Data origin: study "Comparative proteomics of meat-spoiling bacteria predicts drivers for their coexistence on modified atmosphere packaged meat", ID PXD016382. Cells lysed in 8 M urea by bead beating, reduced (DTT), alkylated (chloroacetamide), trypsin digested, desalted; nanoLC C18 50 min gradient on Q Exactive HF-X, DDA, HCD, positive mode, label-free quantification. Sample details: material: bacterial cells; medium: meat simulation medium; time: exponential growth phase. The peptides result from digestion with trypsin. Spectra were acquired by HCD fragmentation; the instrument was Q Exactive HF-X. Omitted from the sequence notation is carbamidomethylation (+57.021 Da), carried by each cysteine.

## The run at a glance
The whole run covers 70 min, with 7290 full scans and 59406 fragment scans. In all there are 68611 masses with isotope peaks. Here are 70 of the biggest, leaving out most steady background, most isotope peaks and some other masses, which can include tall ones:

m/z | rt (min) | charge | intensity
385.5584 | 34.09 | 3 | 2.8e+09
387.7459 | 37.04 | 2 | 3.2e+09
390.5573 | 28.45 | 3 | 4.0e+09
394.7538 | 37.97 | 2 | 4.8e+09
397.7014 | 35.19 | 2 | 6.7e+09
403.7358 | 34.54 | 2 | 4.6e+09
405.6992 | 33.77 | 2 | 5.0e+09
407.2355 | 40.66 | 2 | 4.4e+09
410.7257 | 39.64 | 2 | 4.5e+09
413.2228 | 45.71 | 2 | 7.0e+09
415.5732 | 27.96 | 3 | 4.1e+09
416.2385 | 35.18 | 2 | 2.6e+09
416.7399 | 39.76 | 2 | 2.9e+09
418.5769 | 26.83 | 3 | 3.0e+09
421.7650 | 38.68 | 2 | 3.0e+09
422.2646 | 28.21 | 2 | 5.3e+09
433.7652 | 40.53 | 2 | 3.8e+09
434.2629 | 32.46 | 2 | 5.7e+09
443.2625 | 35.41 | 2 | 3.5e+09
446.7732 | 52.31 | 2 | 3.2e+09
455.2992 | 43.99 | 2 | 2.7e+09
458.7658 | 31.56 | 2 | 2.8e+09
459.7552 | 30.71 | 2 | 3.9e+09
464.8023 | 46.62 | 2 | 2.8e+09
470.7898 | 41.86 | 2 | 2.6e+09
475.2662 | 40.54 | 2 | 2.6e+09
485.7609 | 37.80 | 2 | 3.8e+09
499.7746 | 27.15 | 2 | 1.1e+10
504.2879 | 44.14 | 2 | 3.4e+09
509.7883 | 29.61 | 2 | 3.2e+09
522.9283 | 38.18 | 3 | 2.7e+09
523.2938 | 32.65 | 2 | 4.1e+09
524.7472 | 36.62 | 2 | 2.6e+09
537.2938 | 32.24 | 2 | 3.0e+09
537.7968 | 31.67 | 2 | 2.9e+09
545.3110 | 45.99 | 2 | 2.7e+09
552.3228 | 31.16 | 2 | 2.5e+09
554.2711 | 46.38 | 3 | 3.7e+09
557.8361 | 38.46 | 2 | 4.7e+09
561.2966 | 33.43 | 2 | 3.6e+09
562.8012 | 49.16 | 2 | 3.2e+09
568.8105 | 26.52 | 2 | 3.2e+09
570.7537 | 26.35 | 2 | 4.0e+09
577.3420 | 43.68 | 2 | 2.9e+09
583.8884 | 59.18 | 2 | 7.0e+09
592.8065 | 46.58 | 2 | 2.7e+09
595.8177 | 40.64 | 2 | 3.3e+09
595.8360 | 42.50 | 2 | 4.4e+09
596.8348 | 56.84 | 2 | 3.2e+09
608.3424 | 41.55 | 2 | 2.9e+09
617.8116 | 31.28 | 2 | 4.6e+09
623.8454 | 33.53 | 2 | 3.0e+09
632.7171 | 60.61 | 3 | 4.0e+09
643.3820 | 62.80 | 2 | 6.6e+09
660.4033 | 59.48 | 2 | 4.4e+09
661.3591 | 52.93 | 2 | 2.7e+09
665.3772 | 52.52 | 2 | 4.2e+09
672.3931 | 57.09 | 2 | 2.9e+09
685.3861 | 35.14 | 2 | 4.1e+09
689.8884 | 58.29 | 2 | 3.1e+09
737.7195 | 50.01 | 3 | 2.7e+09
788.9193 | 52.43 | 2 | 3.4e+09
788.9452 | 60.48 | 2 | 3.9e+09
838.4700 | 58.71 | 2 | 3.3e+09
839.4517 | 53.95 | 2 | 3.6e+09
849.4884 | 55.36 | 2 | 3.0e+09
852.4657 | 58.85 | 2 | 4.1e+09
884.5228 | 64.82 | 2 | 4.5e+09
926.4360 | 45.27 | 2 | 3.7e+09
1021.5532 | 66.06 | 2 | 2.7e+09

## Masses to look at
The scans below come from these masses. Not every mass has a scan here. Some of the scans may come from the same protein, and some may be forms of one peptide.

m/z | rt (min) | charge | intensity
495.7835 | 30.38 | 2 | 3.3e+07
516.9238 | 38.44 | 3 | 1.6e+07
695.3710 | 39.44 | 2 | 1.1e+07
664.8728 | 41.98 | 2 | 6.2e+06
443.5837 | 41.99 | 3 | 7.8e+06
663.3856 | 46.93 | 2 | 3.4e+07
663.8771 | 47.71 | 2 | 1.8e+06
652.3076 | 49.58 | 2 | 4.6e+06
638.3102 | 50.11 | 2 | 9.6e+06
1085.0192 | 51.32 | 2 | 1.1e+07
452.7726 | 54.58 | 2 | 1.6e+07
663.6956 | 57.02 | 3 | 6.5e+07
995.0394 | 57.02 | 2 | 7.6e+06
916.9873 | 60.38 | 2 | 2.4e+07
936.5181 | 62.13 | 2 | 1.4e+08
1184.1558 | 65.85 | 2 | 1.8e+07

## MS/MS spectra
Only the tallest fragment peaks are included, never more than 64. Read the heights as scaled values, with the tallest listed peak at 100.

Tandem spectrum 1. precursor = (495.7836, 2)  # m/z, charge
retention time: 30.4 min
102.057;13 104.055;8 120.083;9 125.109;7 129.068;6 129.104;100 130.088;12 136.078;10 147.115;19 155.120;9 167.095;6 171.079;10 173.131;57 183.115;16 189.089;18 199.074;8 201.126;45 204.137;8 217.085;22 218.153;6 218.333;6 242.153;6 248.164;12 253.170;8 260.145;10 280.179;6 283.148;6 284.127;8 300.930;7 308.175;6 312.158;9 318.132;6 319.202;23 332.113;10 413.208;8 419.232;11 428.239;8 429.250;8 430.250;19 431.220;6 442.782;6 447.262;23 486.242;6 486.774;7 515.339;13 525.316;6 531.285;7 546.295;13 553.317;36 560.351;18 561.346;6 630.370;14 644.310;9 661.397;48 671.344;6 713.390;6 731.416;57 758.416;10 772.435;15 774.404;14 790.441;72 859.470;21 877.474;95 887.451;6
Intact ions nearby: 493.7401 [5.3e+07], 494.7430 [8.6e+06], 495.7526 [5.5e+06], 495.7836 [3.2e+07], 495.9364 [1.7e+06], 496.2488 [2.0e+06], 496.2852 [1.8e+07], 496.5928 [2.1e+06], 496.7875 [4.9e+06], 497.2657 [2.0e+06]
Fragment assignments: Imm-E at 102.057, y1-H2O at 129.104, y1-NH3 at 130.088, y1 at 147.115, a2 at 173.131, b2-H2O at 183.115, SE-CO internal at 189.089, SE-H2O internal at 199.074, b2 at 201.126, SE internal at 217.085, IQ internal at 242.153, y2 at 248.164, b3-H2O at 312.158, SET internal at 318.132, y3 at 319.202, b4-H2O at 413.208, y4-H2O at 429.250, b4 at 431.220, y4 at 447.262, precursor-H2O++ at 486.774, y5 at 560.351, y6 at 661.397, y7-H2O at 772.435, y7 at 790.441, y8-H2O at 859.470, y8 at 877.474
Possible sequences: {"LSETIQATK": "99%"}

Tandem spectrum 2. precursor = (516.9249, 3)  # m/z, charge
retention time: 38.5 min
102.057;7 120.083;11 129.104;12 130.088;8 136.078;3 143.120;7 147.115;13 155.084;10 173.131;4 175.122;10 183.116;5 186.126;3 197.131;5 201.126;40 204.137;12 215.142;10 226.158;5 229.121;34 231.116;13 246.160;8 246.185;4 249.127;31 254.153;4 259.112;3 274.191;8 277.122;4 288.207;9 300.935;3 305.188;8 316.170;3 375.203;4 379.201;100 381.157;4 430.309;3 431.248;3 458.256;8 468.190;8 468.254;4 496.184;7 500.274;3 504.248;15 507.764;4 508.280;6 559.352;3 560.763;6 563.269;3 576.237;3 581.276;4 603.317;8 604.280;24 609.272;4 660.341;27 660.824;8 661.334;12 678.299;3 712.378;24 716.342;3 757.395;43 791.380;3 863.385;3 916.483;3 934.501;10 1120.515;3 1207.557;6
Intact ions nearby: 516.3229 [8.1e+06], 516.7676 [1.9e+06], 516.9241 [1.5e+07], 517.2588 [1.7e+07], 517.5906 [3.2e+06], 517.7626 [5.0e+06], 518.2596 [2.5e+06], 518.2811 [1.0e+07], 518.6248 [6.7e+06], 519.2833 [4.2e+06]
Fragment assignments: Imm-E at 102.057, Imm-F at 120.083, y1-H2O at 129.104, y1-NH3 at 130.088, Imm-Y at 136.078, y1 at 147.115, y2-H2O at 186.126, a2 at 201.126, y2 at 204.137, b2 at 229.121, y3 at 305.188, y4 at 468.254, y10++ at 560.763, y11++ at 604.280, y12++ at 660.824, y6 at 712.378, y13-H2O++ at 716.342, y10 at 1120.515, y11 at 1207.557
Possible sequences: {"VEISSD(-h2o)SHPFYTGK": "45%", "VEISS(-h2o)DSHPFYTGK": "25%", "VEISSDS(-h2o)HPFYTGK": "20%"}
The fragments leave the site open.

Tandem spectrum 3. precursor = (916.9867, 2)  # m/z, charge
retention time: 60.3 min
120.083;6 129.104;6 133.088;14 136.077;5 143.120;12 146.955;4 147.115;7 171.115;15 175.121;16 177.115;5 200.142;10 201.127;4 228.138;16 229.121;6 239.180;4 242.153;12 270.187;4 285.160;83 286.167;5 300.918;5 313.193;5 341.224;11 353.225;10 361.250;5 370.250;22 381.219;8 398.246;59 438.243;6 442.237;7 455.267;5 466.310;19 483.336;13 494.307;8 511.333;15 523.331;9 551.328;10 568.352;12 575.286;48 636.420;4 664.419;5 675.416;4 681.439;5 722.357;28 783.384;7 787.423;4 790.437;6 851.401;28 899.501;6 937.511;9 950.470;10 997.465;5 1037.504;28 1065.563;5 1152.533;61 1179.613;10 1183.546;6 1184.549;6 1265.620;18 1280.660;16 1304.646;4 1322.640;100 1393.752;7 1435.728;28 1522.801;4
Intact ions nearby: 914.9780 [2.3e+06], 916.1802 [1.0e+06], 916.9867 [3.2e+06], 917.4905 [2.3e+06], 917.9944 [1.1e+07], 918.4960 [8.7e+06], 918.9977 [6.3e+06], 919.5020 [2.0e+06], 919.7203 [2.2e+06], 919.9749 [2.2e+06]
Fragment assignments: Imm-F at 120.083, a2 at 143.120, b2 at 171.115, y1 at 175.121, IN-CO internal at 200.142, ID-CO internal at 201.127, IN internal at 228.138, ID internal at 229.121, b3 at 285.160, INL internal at 341.224, a4 at 370.250, b4-NH3 at 381.219, b4 at 398.246, a5 at 483.336, b5-NH3 at 494.307, b5 at 511.333, b6-NH3 at 551.328, b6 at 568.352, y5 at 575.286, b7 at 681.439, y6 at 722.357, y7 at 851.401, y8 at 950.470, y9 at 1037.504, y10 at 1152.533, y11 at 1265.620, y12 at 1322.640, y13 at 1435.728
Possible sequences: {"GINLLGIDSVEFPSTDR": "99%"}

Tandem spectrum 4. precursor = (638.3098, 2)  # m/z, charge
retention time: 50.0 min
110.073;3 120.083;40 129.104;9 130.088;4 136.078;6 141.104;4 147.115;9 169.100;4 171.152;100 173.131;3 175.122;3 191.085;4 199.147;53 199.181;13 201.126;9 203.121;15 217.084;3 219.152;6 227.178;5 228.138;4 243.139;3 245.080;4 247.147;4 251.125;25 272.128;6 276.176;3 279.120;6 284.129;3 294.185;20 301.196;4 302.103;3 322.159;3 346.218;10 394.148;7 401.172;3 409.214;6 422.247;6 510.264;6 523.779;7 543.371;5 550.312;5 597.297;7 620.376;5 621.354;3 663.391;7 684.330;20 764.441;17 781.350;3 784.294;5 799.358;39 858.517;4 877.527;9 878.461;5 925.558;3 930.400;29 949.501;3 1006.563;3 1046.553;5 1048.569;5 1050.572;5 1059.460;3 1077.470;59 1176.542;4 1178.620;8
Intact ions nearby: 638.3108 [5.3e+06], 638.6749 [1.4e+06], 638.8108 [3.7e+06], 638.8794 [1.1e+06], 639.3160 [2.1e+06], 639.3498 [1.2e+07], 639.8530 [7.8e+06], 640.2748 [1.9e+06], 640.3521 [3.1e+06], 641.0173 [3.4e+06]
Fragment assignments: Imm-F at 120.083, y1-H2O at 129.104, y1-NH3 at 130.088, y1 at 147.115, a2 at 171.152, b2 at 199.147, TD internal at 217.084, VF-CO internal at 219.152, VF internal at 247.147, FM-CO internal at 251.125, y2-H2O at 276.176, FM internal at 279.120, y2 at 294.185, b3 at 346.218, FMD internal at 394.148, y3 at 409.214, y4 at 510.264, y5 at 597.297, y6 at 684.330, y7-H2O at 781.350, y7 at 799.358, y8 at 930.400, y9-H2O at 1059.460, y9 at 1077.470, y10 at 1176.542
Possible sequences: {"VVFMDSSTDFK": "99%"}

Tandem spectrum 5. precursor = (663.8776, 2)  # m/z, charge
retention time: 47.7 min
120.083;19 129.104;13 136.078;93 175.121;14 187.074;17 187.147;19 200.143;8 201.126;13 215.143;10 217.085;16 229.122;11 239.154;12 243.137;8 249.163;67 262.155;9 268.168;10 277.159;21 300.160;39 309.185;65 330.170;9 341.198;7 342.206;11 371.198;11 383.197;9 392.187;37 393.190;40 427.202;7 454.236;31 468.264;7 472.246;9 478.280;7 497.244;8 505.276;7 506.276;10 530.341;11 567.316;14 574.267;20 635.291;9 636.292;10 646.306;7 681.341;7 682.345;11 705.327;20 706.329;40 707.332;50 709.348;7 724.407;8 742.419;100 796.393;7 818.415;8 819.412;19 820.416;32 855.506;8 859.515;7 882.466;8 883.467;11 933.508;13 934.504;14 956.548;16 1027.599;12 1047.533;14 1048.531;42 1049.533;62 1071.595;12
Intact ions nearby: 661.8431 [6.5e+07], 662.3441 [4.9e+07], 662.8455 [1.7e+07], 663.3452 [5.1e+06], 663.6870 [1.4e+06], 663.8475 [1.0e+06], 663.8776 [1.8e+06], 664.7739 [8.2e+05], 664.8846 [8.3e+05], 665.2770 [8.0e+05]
Fragment assignments: y1-H2O at 129.104, b2 at 187.074, b3 at 300.160, b4 at 371.198, b5-H2O at 454.236, b5 at 472.246, y5 at 530.341, b6-H2O at 567.316, y7 at 742.419, y8 at 855.506, y9 at 956.548, y10 at 1027.599
Possible sequences: {"DALATIPN(deam)GNIVK": "85%", "none of these": "15%"}

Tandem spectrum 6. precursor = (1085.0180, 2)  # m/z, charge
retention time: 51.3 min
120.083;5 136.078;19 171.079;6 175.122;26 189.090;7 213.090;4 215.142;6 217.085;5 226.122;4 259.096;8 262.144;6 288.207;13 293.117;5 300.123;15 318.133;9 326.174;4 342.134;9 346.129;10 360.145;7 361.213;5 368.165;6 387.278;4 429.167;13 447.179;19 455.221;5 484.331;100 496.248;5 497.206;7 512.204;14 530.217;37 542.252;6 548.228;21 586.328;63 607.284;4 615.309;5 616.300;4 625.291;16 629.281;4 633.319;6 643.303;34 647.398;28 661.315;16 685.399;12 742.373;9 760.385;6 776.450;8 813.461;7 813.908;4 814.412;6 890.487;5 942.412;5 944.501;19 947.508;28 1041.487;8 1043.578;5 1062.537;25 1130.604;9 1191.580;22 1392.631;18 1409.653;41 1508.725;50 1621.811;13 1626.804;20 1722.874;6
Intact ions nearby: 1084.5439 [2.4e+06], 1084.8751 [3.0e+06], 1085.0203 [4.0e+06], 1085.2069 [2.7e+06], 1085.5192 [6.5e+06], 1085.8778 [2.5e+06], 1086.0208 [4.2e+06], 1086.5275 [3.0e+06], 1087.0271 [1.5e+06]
Fragment assignments: Imm-Y at 136.078, b2-H2O at 171.079, y1 at 175.122, b2 at 189.090, TI internal at 215.142, SE internal at 217.085, EE internal at 259.096, y2 at 288.207, EY internal at 293.117, b3-H2O at 300.123, b3 at 318.133, EET-H2O internal at 342.134, SEE internal at 346.129, EET internal at 360.145, y3 at 387.278, b4-H2O at 429.167, b4 at 447.179, y4 at 484.331, b5-H2O at 530.217, b5 at 548.228, a6 at 633.319, b6-H2O at 643.303, y5 at 647.398, b6 at 661.315, b7-H2O at 742.373, b7 at 760.385, y7 at 890.487, y8 at 947.508, y9 at 1062.537, y10 at 1191.580, y11-NH3 at 1392.631, y11 at 1409.653, y12 at 1508.725, y13 at 1621.811
Possible sequences: {"TSEETIVW(diox)EDGNEYPVIR": "90%"}

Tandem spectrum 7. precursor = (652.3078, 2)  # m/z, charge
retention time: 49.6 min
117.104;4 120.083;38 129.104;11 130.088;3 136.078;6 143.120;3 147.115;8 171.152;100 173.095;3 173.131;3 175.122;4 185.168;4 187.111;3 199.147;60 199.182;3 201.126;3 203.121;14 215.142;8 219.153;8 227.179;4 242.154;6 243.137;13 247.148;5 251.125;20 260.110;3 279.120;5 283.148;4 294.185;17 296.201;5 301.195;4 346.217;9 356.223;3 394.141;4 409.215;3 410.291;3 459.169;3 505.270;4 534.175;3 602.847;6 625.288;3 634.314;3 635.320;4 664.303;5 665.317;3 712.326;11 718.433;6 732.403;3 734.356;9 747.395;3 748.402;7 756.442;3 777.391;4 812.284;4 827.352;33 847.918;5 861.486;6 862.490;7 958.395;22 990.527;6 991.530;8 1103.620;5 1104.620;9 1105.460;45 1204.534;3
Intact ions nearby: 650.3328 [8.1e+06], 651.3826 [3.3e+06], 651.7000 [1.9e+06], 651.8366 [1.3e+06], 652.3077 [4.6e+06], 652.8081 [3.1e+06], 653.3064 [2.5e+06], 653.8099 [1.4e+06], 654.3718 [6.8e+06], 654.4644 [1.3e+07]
Against scan 4, this peptide measures about 28.00 Da heavier. The peaks in common include that scan's b2, b3, y1, y2 and y3. Moved by the same mass: that scan's y5 to 625.288, y6 to 712.326, y7 to 827.352, y8 to 958.395, y9 to 1105.460.
Fragment assignments: Imm-F at 120.083, y1-H2O at 129.104, y1-NH3 at 130.088, y1 at 147.115, a2 at 171.152, b2 at 199.147, VF-CO internal at 219.153, VF internal at 247.148, FM-CO internal at 251.125, FM internal at 279.120, y2 at 294.185, b3 at 346.217, y3 at 409.215, y5 at 625.288, y6 at 712.326, y7 at 827.352, y8 at 958.395, y9 at 1105.460, y10 at 1204.534
Possible sequences: {"VVFMDSS(fo)TDFK": "60%", "VVFMDSST(fo)DFK": "25%", "VVFMDS(fo)STDFK": "5%"}
The fragments leave the site open.

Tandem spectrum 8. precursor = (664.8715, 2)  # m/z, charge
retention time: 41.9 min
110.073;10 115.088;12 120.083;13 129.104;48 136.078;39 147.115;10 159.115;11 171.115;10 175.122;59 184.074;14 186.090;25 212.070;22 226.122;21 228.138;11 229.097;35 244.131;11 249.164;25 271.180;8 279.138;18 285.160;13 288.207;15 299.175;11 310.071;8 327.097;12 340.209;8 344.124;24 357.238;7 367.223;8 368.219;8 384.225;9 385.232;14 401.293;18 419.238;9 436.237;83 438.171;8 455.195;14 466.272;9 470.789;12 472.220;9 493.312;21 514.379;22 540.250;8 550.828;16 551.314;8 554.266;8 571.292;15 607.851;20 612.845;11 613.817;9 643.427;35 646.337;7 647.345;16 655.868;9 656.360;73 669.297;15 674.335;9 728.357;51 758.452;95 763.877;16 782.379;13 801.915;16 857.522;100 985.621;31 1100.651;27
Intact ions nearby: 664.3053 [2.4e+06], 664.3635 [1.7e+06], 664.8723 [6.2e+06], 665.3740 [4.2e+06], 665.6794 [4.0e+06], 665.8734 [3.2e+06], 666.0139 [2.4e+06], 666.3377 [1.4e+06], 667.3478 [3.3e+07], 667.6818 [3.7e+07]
Fragment assignments: y1 at 175.122, b2-NH3 at 212.070, b2 at 229.097, DK internal at 244.131, y2-NH3 at 271.180, y2 at 288.207, b3-NH3 at 327.097, b3 at 344.124, y3 at 401.293, b4-NH3 at 455.195, b4 at 472.220, y8++ at 493.312, y4 at 514.379, y9++ at 550.828, b5-NH3 at 554.266, b5 at 571.292, y10++ at 607.851, y5 at 643.427, precursor-H2O++ at 655.868, precursor-NH3++ at 656.360, b6-NH3 at 669.297, y6 at 758.452, y7 at 857.522, y8 at 985.621, y9 at 1100.651
Possible sequences: {"NNDKVDEIILR": "99%"}

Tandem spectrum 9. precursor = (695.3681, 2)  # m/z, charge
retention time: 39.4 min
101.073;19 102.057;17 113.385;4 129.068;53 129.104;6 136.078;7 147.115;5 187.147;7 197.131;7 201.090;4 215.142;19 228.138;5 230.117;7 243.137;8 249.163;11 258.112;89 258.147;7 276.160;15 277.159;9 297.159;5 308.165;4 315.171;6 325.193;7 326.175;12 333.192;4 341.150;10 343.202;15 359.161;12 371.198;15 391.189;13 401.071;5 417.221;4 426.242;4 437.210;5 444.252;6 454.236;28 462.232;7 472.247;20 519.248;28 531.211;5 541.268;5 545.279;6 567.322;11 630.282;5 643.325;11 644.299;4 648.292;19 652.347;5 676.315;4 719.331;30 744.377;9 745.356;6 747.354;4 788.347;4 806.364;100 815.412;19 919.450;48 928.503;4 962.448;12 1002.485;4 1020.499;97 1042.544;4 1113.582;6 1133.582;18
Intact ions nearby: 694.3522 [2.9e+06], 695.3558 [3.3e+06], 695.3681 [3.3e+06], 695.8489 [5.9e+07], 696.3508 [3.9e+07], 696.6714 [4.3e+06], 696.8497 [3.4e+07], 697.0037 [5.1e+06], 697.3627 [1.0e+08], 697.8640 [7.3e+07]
Fragment assignments: Imm-Q at 101.073, Imm-E at 102.057, Imm-Y at 136.078, a2 at 249.163, b2 at 277.159, y5 at 643.325, y6 at 744.377, y7 at 815.412, y8 at 928.503, y9 at 1042.544, y10 at 1113.582
Possible sequences: {"YLANIATPENQR": "90%"}
Probable second peptide in the scan: GAEITISAEGADEK (2+), giving b2 at 129.068, y1 at 147.115, b3 at 258.112, y2 at 276.160, b4 at 371.198, y3 at 391.189, b5 at 472.247, y5 at 519.248, y6 at 648.292, y7 at 719.331, y8 at 806.364, y9 at 919.450, y10 at 1020.499, y11 at 1133.582

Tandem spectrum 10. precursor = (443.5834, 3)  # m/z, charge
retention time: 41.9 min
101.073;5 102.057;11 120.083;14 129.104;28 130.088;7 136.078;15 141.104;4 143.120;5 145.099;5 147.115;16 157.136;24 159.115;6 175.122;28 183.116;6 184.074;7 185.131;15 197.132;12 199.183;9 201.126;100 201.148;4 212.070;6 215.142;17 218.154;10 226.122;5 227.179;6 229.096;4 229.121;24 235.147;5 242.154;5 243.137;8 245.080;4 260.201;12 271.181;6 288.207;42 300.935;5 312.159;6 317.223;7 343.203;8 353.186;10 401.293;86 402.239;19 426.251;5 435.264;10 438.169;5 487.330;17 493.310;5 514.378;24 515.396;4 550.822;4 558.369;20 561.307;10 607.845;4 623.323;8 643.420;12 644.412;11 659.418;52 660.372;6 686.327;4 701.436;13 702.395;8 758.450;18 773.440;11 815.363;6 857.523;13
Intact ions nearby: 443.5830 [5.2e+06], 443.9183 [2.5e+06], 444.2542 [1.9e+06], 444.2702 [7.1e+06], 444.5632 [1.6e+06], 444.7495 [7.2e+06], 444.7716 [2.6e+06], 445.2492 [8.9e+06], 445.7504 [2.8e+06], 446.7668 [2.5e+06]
The same neutral mass as scan 8, in a different charge state and at about the same time. Shared peaks include that scan's y3, y4, y5, y6, y7, y8++, y9++ and y10++.
Fragment assignments: Imm-E at 102.057, y1 at 175.122, y3++ at 201.148, b2-NH3 at 212.070, b2 at 229.096, y2-NH3 at 271.181, y2 at 288.207, DKV internal at 343.203, y3 at 401.293, y8++ at 493.310, y4 at 514.378, y9++ at 550.822, y10++ at 607.845, y5 at 643.420, b6 at 686.327, y6 at 758.450, b7 at 815.363, y7 at 857.523
Possible sequences: {"NNDKVDEIILR": "99%"}

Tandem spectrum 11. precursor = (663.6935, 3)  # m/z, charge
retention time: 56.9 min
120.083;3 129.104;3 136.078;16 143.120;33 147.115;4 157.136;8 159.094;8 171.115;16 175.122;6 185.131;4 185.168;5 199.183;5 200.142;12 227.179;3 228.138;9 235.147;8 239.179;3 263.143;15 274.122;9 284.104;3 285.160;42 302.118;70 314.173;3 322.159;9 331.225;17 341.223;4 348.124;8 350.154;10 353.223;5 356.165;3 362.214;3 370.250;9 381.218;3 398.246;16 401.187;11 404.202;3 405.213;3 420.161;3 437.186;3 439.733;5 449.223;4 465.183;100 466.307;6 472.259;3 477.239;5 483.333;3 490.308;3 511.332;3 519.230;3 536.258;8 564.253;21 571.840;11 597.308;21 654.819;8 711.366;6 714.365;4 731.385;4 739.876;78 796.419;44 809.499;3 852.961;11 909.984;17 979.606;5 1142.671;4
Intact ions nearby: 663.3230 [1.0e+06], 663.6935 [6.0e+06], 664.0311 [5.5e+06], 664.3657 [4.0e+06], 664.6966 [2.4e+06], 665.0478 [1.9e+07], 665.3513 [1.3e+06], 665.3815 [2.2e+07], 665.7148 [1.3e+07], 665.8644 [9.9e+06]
Against scan 3, the neutral mass is about 156.10 Da heavier. The peaks in common include scan 3's b2, b3, b4, b5 and y1. Moved by the same mass: scan 3's y5 to 731.385 (y6 here).
Fragment assignments: Imm-F at 120.083, a2 at 143.120, b2 at 171.115, y1 at 175.122, LL-CO internal at 199.183, IN-CO internal at 200.142, LL internal at 227.179, IN internal at 228.138, b3 at 285.160, y2 at 331.225, INL internal at 341.223, a4 at 370.250, b4-NH3 at 381.218, b4 at 398.246, y7++ at 439.733, a5 at 483.333, b5 at 511.332, y10++ at 597.308, y11++ at 654.819, y12++ at 711.366, y6-NH3 at 714.365, y6 at 731.385, y13++ at 739.876, y14++ at 796.419, y15++ at 852.961, y16++ at 909.984
Possible sequences: {"GINLLGIDSVEFPSTDRR": "99%"}

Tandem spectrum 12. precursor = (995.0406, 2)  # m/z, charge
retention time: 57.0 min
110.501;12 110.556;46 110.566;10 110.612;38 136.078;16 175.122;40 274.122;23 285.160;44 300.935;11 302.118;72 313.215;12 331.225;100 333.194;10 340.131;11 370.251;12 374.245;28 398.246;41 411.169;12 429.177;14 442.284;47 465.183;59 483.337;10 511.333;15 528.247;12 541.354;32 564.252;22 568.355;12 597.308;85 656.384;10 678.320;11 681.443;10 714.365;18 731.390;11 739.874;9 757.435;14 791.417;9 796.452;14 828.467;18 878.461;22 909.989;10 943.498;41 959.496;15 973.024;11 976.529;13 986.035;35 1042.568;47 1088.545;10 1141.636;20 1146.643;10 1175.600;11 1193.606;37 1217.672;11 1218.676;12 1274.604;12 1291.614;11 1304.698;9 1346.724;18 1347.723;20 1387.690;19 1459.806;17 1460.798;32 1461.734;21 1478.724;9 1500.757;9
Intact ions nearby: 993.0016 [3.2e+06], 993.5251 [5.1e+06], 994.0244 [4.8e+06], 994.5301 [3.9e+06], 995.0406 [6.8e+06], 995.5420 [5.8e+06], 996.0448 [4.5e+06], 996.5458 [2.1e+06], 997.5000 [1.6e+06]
The same neutral mass as scan 11, at another charge and at about the same time. Shared peaks include that scan's b4, b5, y1, y2, y6, y10++, y13++ and y16++.
Fragment assignments: y1 at 175.122, b3 at 285.160, y2-H2O at 313.215, y2 at 331.225, a4 at 370.251, b4 at 398.246, a5 at 483.337, b5 at 511.333, b6 at 568.355, y10++ at 597.308, b7 at 681.443, y6-NH3 at 714.365, y6 at 731.390, y13++ at 739.874, y7 at 878.461, y16++ at 909.989, precursor-H2O++ at 986.035, y10-H2O at 1175.600, y10 at 1193.606, y11-NH3 at 1291.614
Possible sequences: {"GINLLGIDSVEFPSTDRR": "99%"}

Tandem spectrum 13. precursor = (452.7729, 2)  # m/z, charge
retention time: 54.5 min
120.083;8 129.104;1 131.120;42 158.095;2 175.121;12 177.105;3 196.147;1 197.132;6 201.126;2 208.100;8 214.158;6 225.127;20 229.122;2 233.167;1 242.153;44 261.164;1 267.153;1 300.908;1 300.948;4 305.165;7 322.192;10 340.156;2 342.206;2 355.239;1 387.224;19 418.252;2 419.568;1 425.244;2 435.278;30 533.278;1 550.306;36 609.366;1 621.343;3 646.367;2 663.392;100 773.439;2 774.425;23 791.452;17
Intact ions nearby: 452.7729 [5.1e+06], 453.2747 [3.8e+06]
Fragment assignments: Imm-F at 120.083, y1-NH3 at 158.095, y1 at 175.121, ID-CO internal at 201.126, a2 at 214.158, b2-NH3 at 225.127, ID internal at 229.122, IF-CO internal at 233.167, b2 at 242.153, IF internal at 261.164, y2-NH3 at 305.165, y2 at 322.192, IDI internal at 342.206, b3 at 355.239, y6-H2O++ at 387.224, y3-NH3 at 418.252, y3 at 435.278, y4-NH3 at 533.278, y4 at 550.306, y5-NH3 at 646.367, y5 at 663.392, y6-H2O at 773.439, y6-NH3 at 774.425, y6 at 791.452
Possible sequences: {"LQIDIFR": "98%"}

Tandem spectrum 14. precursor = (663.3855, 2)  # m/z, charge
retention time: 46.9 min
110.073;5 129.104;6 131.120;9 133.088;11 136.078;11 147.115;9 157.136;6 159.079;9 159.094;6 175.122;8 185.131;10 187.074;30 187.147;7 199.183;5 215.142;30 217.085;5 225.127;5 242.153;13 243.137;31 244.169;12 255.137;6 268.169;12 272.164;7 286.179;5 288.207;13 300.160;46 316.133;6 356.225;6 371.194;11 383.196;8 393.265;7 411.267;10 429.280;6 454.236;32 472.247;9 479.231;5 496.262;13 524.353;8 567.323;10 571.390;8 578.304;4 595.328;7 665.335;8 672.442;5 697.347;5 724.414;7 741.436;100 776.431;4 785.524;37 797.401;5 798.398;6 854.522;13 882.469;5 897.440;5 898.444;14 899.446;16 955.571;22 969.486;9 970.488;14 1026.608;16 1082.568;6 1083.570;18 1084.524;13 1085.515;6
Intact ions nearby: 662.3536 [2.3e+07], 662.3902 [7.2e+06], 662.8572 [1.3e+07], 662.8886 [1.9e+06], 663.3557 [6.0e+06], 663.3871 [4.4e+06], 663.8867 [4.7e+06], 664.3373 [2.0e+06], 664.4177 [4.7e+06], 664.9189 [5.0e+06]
Against scan 5, the neutral mass is about 0.98 Da lighter. Shared peaks include scan 5's b2, b3, b4 and b5. Moved by the same mass: scan 5's y7 to 741.436, y8 to 854.522, y9 to 955.571, y10 to 1026.608.
Fragment assignments: y1-H2O at 129.104, y1 at 147.115, a2 at 159.079, b2 at 187.074, LAT-H2O internal at 268.169, a3 at 272.164, LAT internal at 286.179, b3 at 300.160, b4 at 371.194, b5-H2O at 454.236, b5 at 472.247, PNGNI internal at 496.262, b6-H2O at 567.323, PNGNIV internal at 595.328, y7-NH3 at 724.414, y7 at 741.436, y8 at 854.522, y9 at 955.571, y10 at 1026.608
Possible sequences: {"DALATIPNGNIVK": "99%"}

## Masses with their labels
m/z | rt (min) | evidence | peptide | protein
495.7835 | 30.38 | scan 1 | LSETIQATK | nhaK
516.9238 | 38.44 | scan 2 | VEISSD(-h2o)SHPFYTGK (site uncertain) | rpmE2
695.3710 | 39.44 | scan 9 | YLANIATPENQR | nhaK
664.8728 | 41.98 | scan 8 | NNDKVDEIILR | Putative lipase/esterase (A0A2X0QFF0)
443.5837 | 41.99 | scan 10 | NNDKVDEIILR | Putative lipase/esterase (A0A2X0QFF0)
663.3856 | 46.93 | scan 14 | DALATIPNGNIVK | yhfP
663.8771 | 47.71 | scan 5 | DALATIPN(deam)GNIVK | yhfP
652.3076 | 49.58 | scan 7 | VVFMDSS(fo)TDFK (site uncertain) | rpmE2
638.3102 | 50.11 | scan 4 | VVFMDSSTDFK | rpmE2
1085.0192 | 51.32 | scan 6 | TSEETIVW(diox)EDGNEYPVIR | rpmE2
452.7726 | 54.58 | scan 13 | LQIDIFR | nhaK
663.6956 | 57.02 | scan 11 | GINLLGIDSVEFPSTDRR | yhfP
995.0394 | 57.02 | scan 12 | GINLLGIDSVEFPSTDRR | yhfP
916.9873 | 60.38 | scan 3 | GINLLGIDSVEFPSTDR | yhfP
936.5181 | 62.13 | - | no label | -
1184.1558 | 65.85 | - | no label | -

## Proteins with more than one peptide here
- Scans 1, 9 and 13: 3 peptides of Na+/H+ antiporter (nhaK, A0A1D2LCE9). These scans cover residues 437-443, 524-532 and 594-605 of its 689 residues.
- Scans 2, 4, 6 and 7: 3 peptides of Large ribosomal subunit protein bL31B (rpmE2, A0A1D2LJ72). These scans cover residues 12-22 and 30-61 of its 81 residues.
- Scans 3, 5, 11, 12 and 14: 3 peptides of Putative quinone oxidoreductase (yhfP, A0A2X0QH43). These scans cover residues 47-59 and 265-282 of its 330 residues.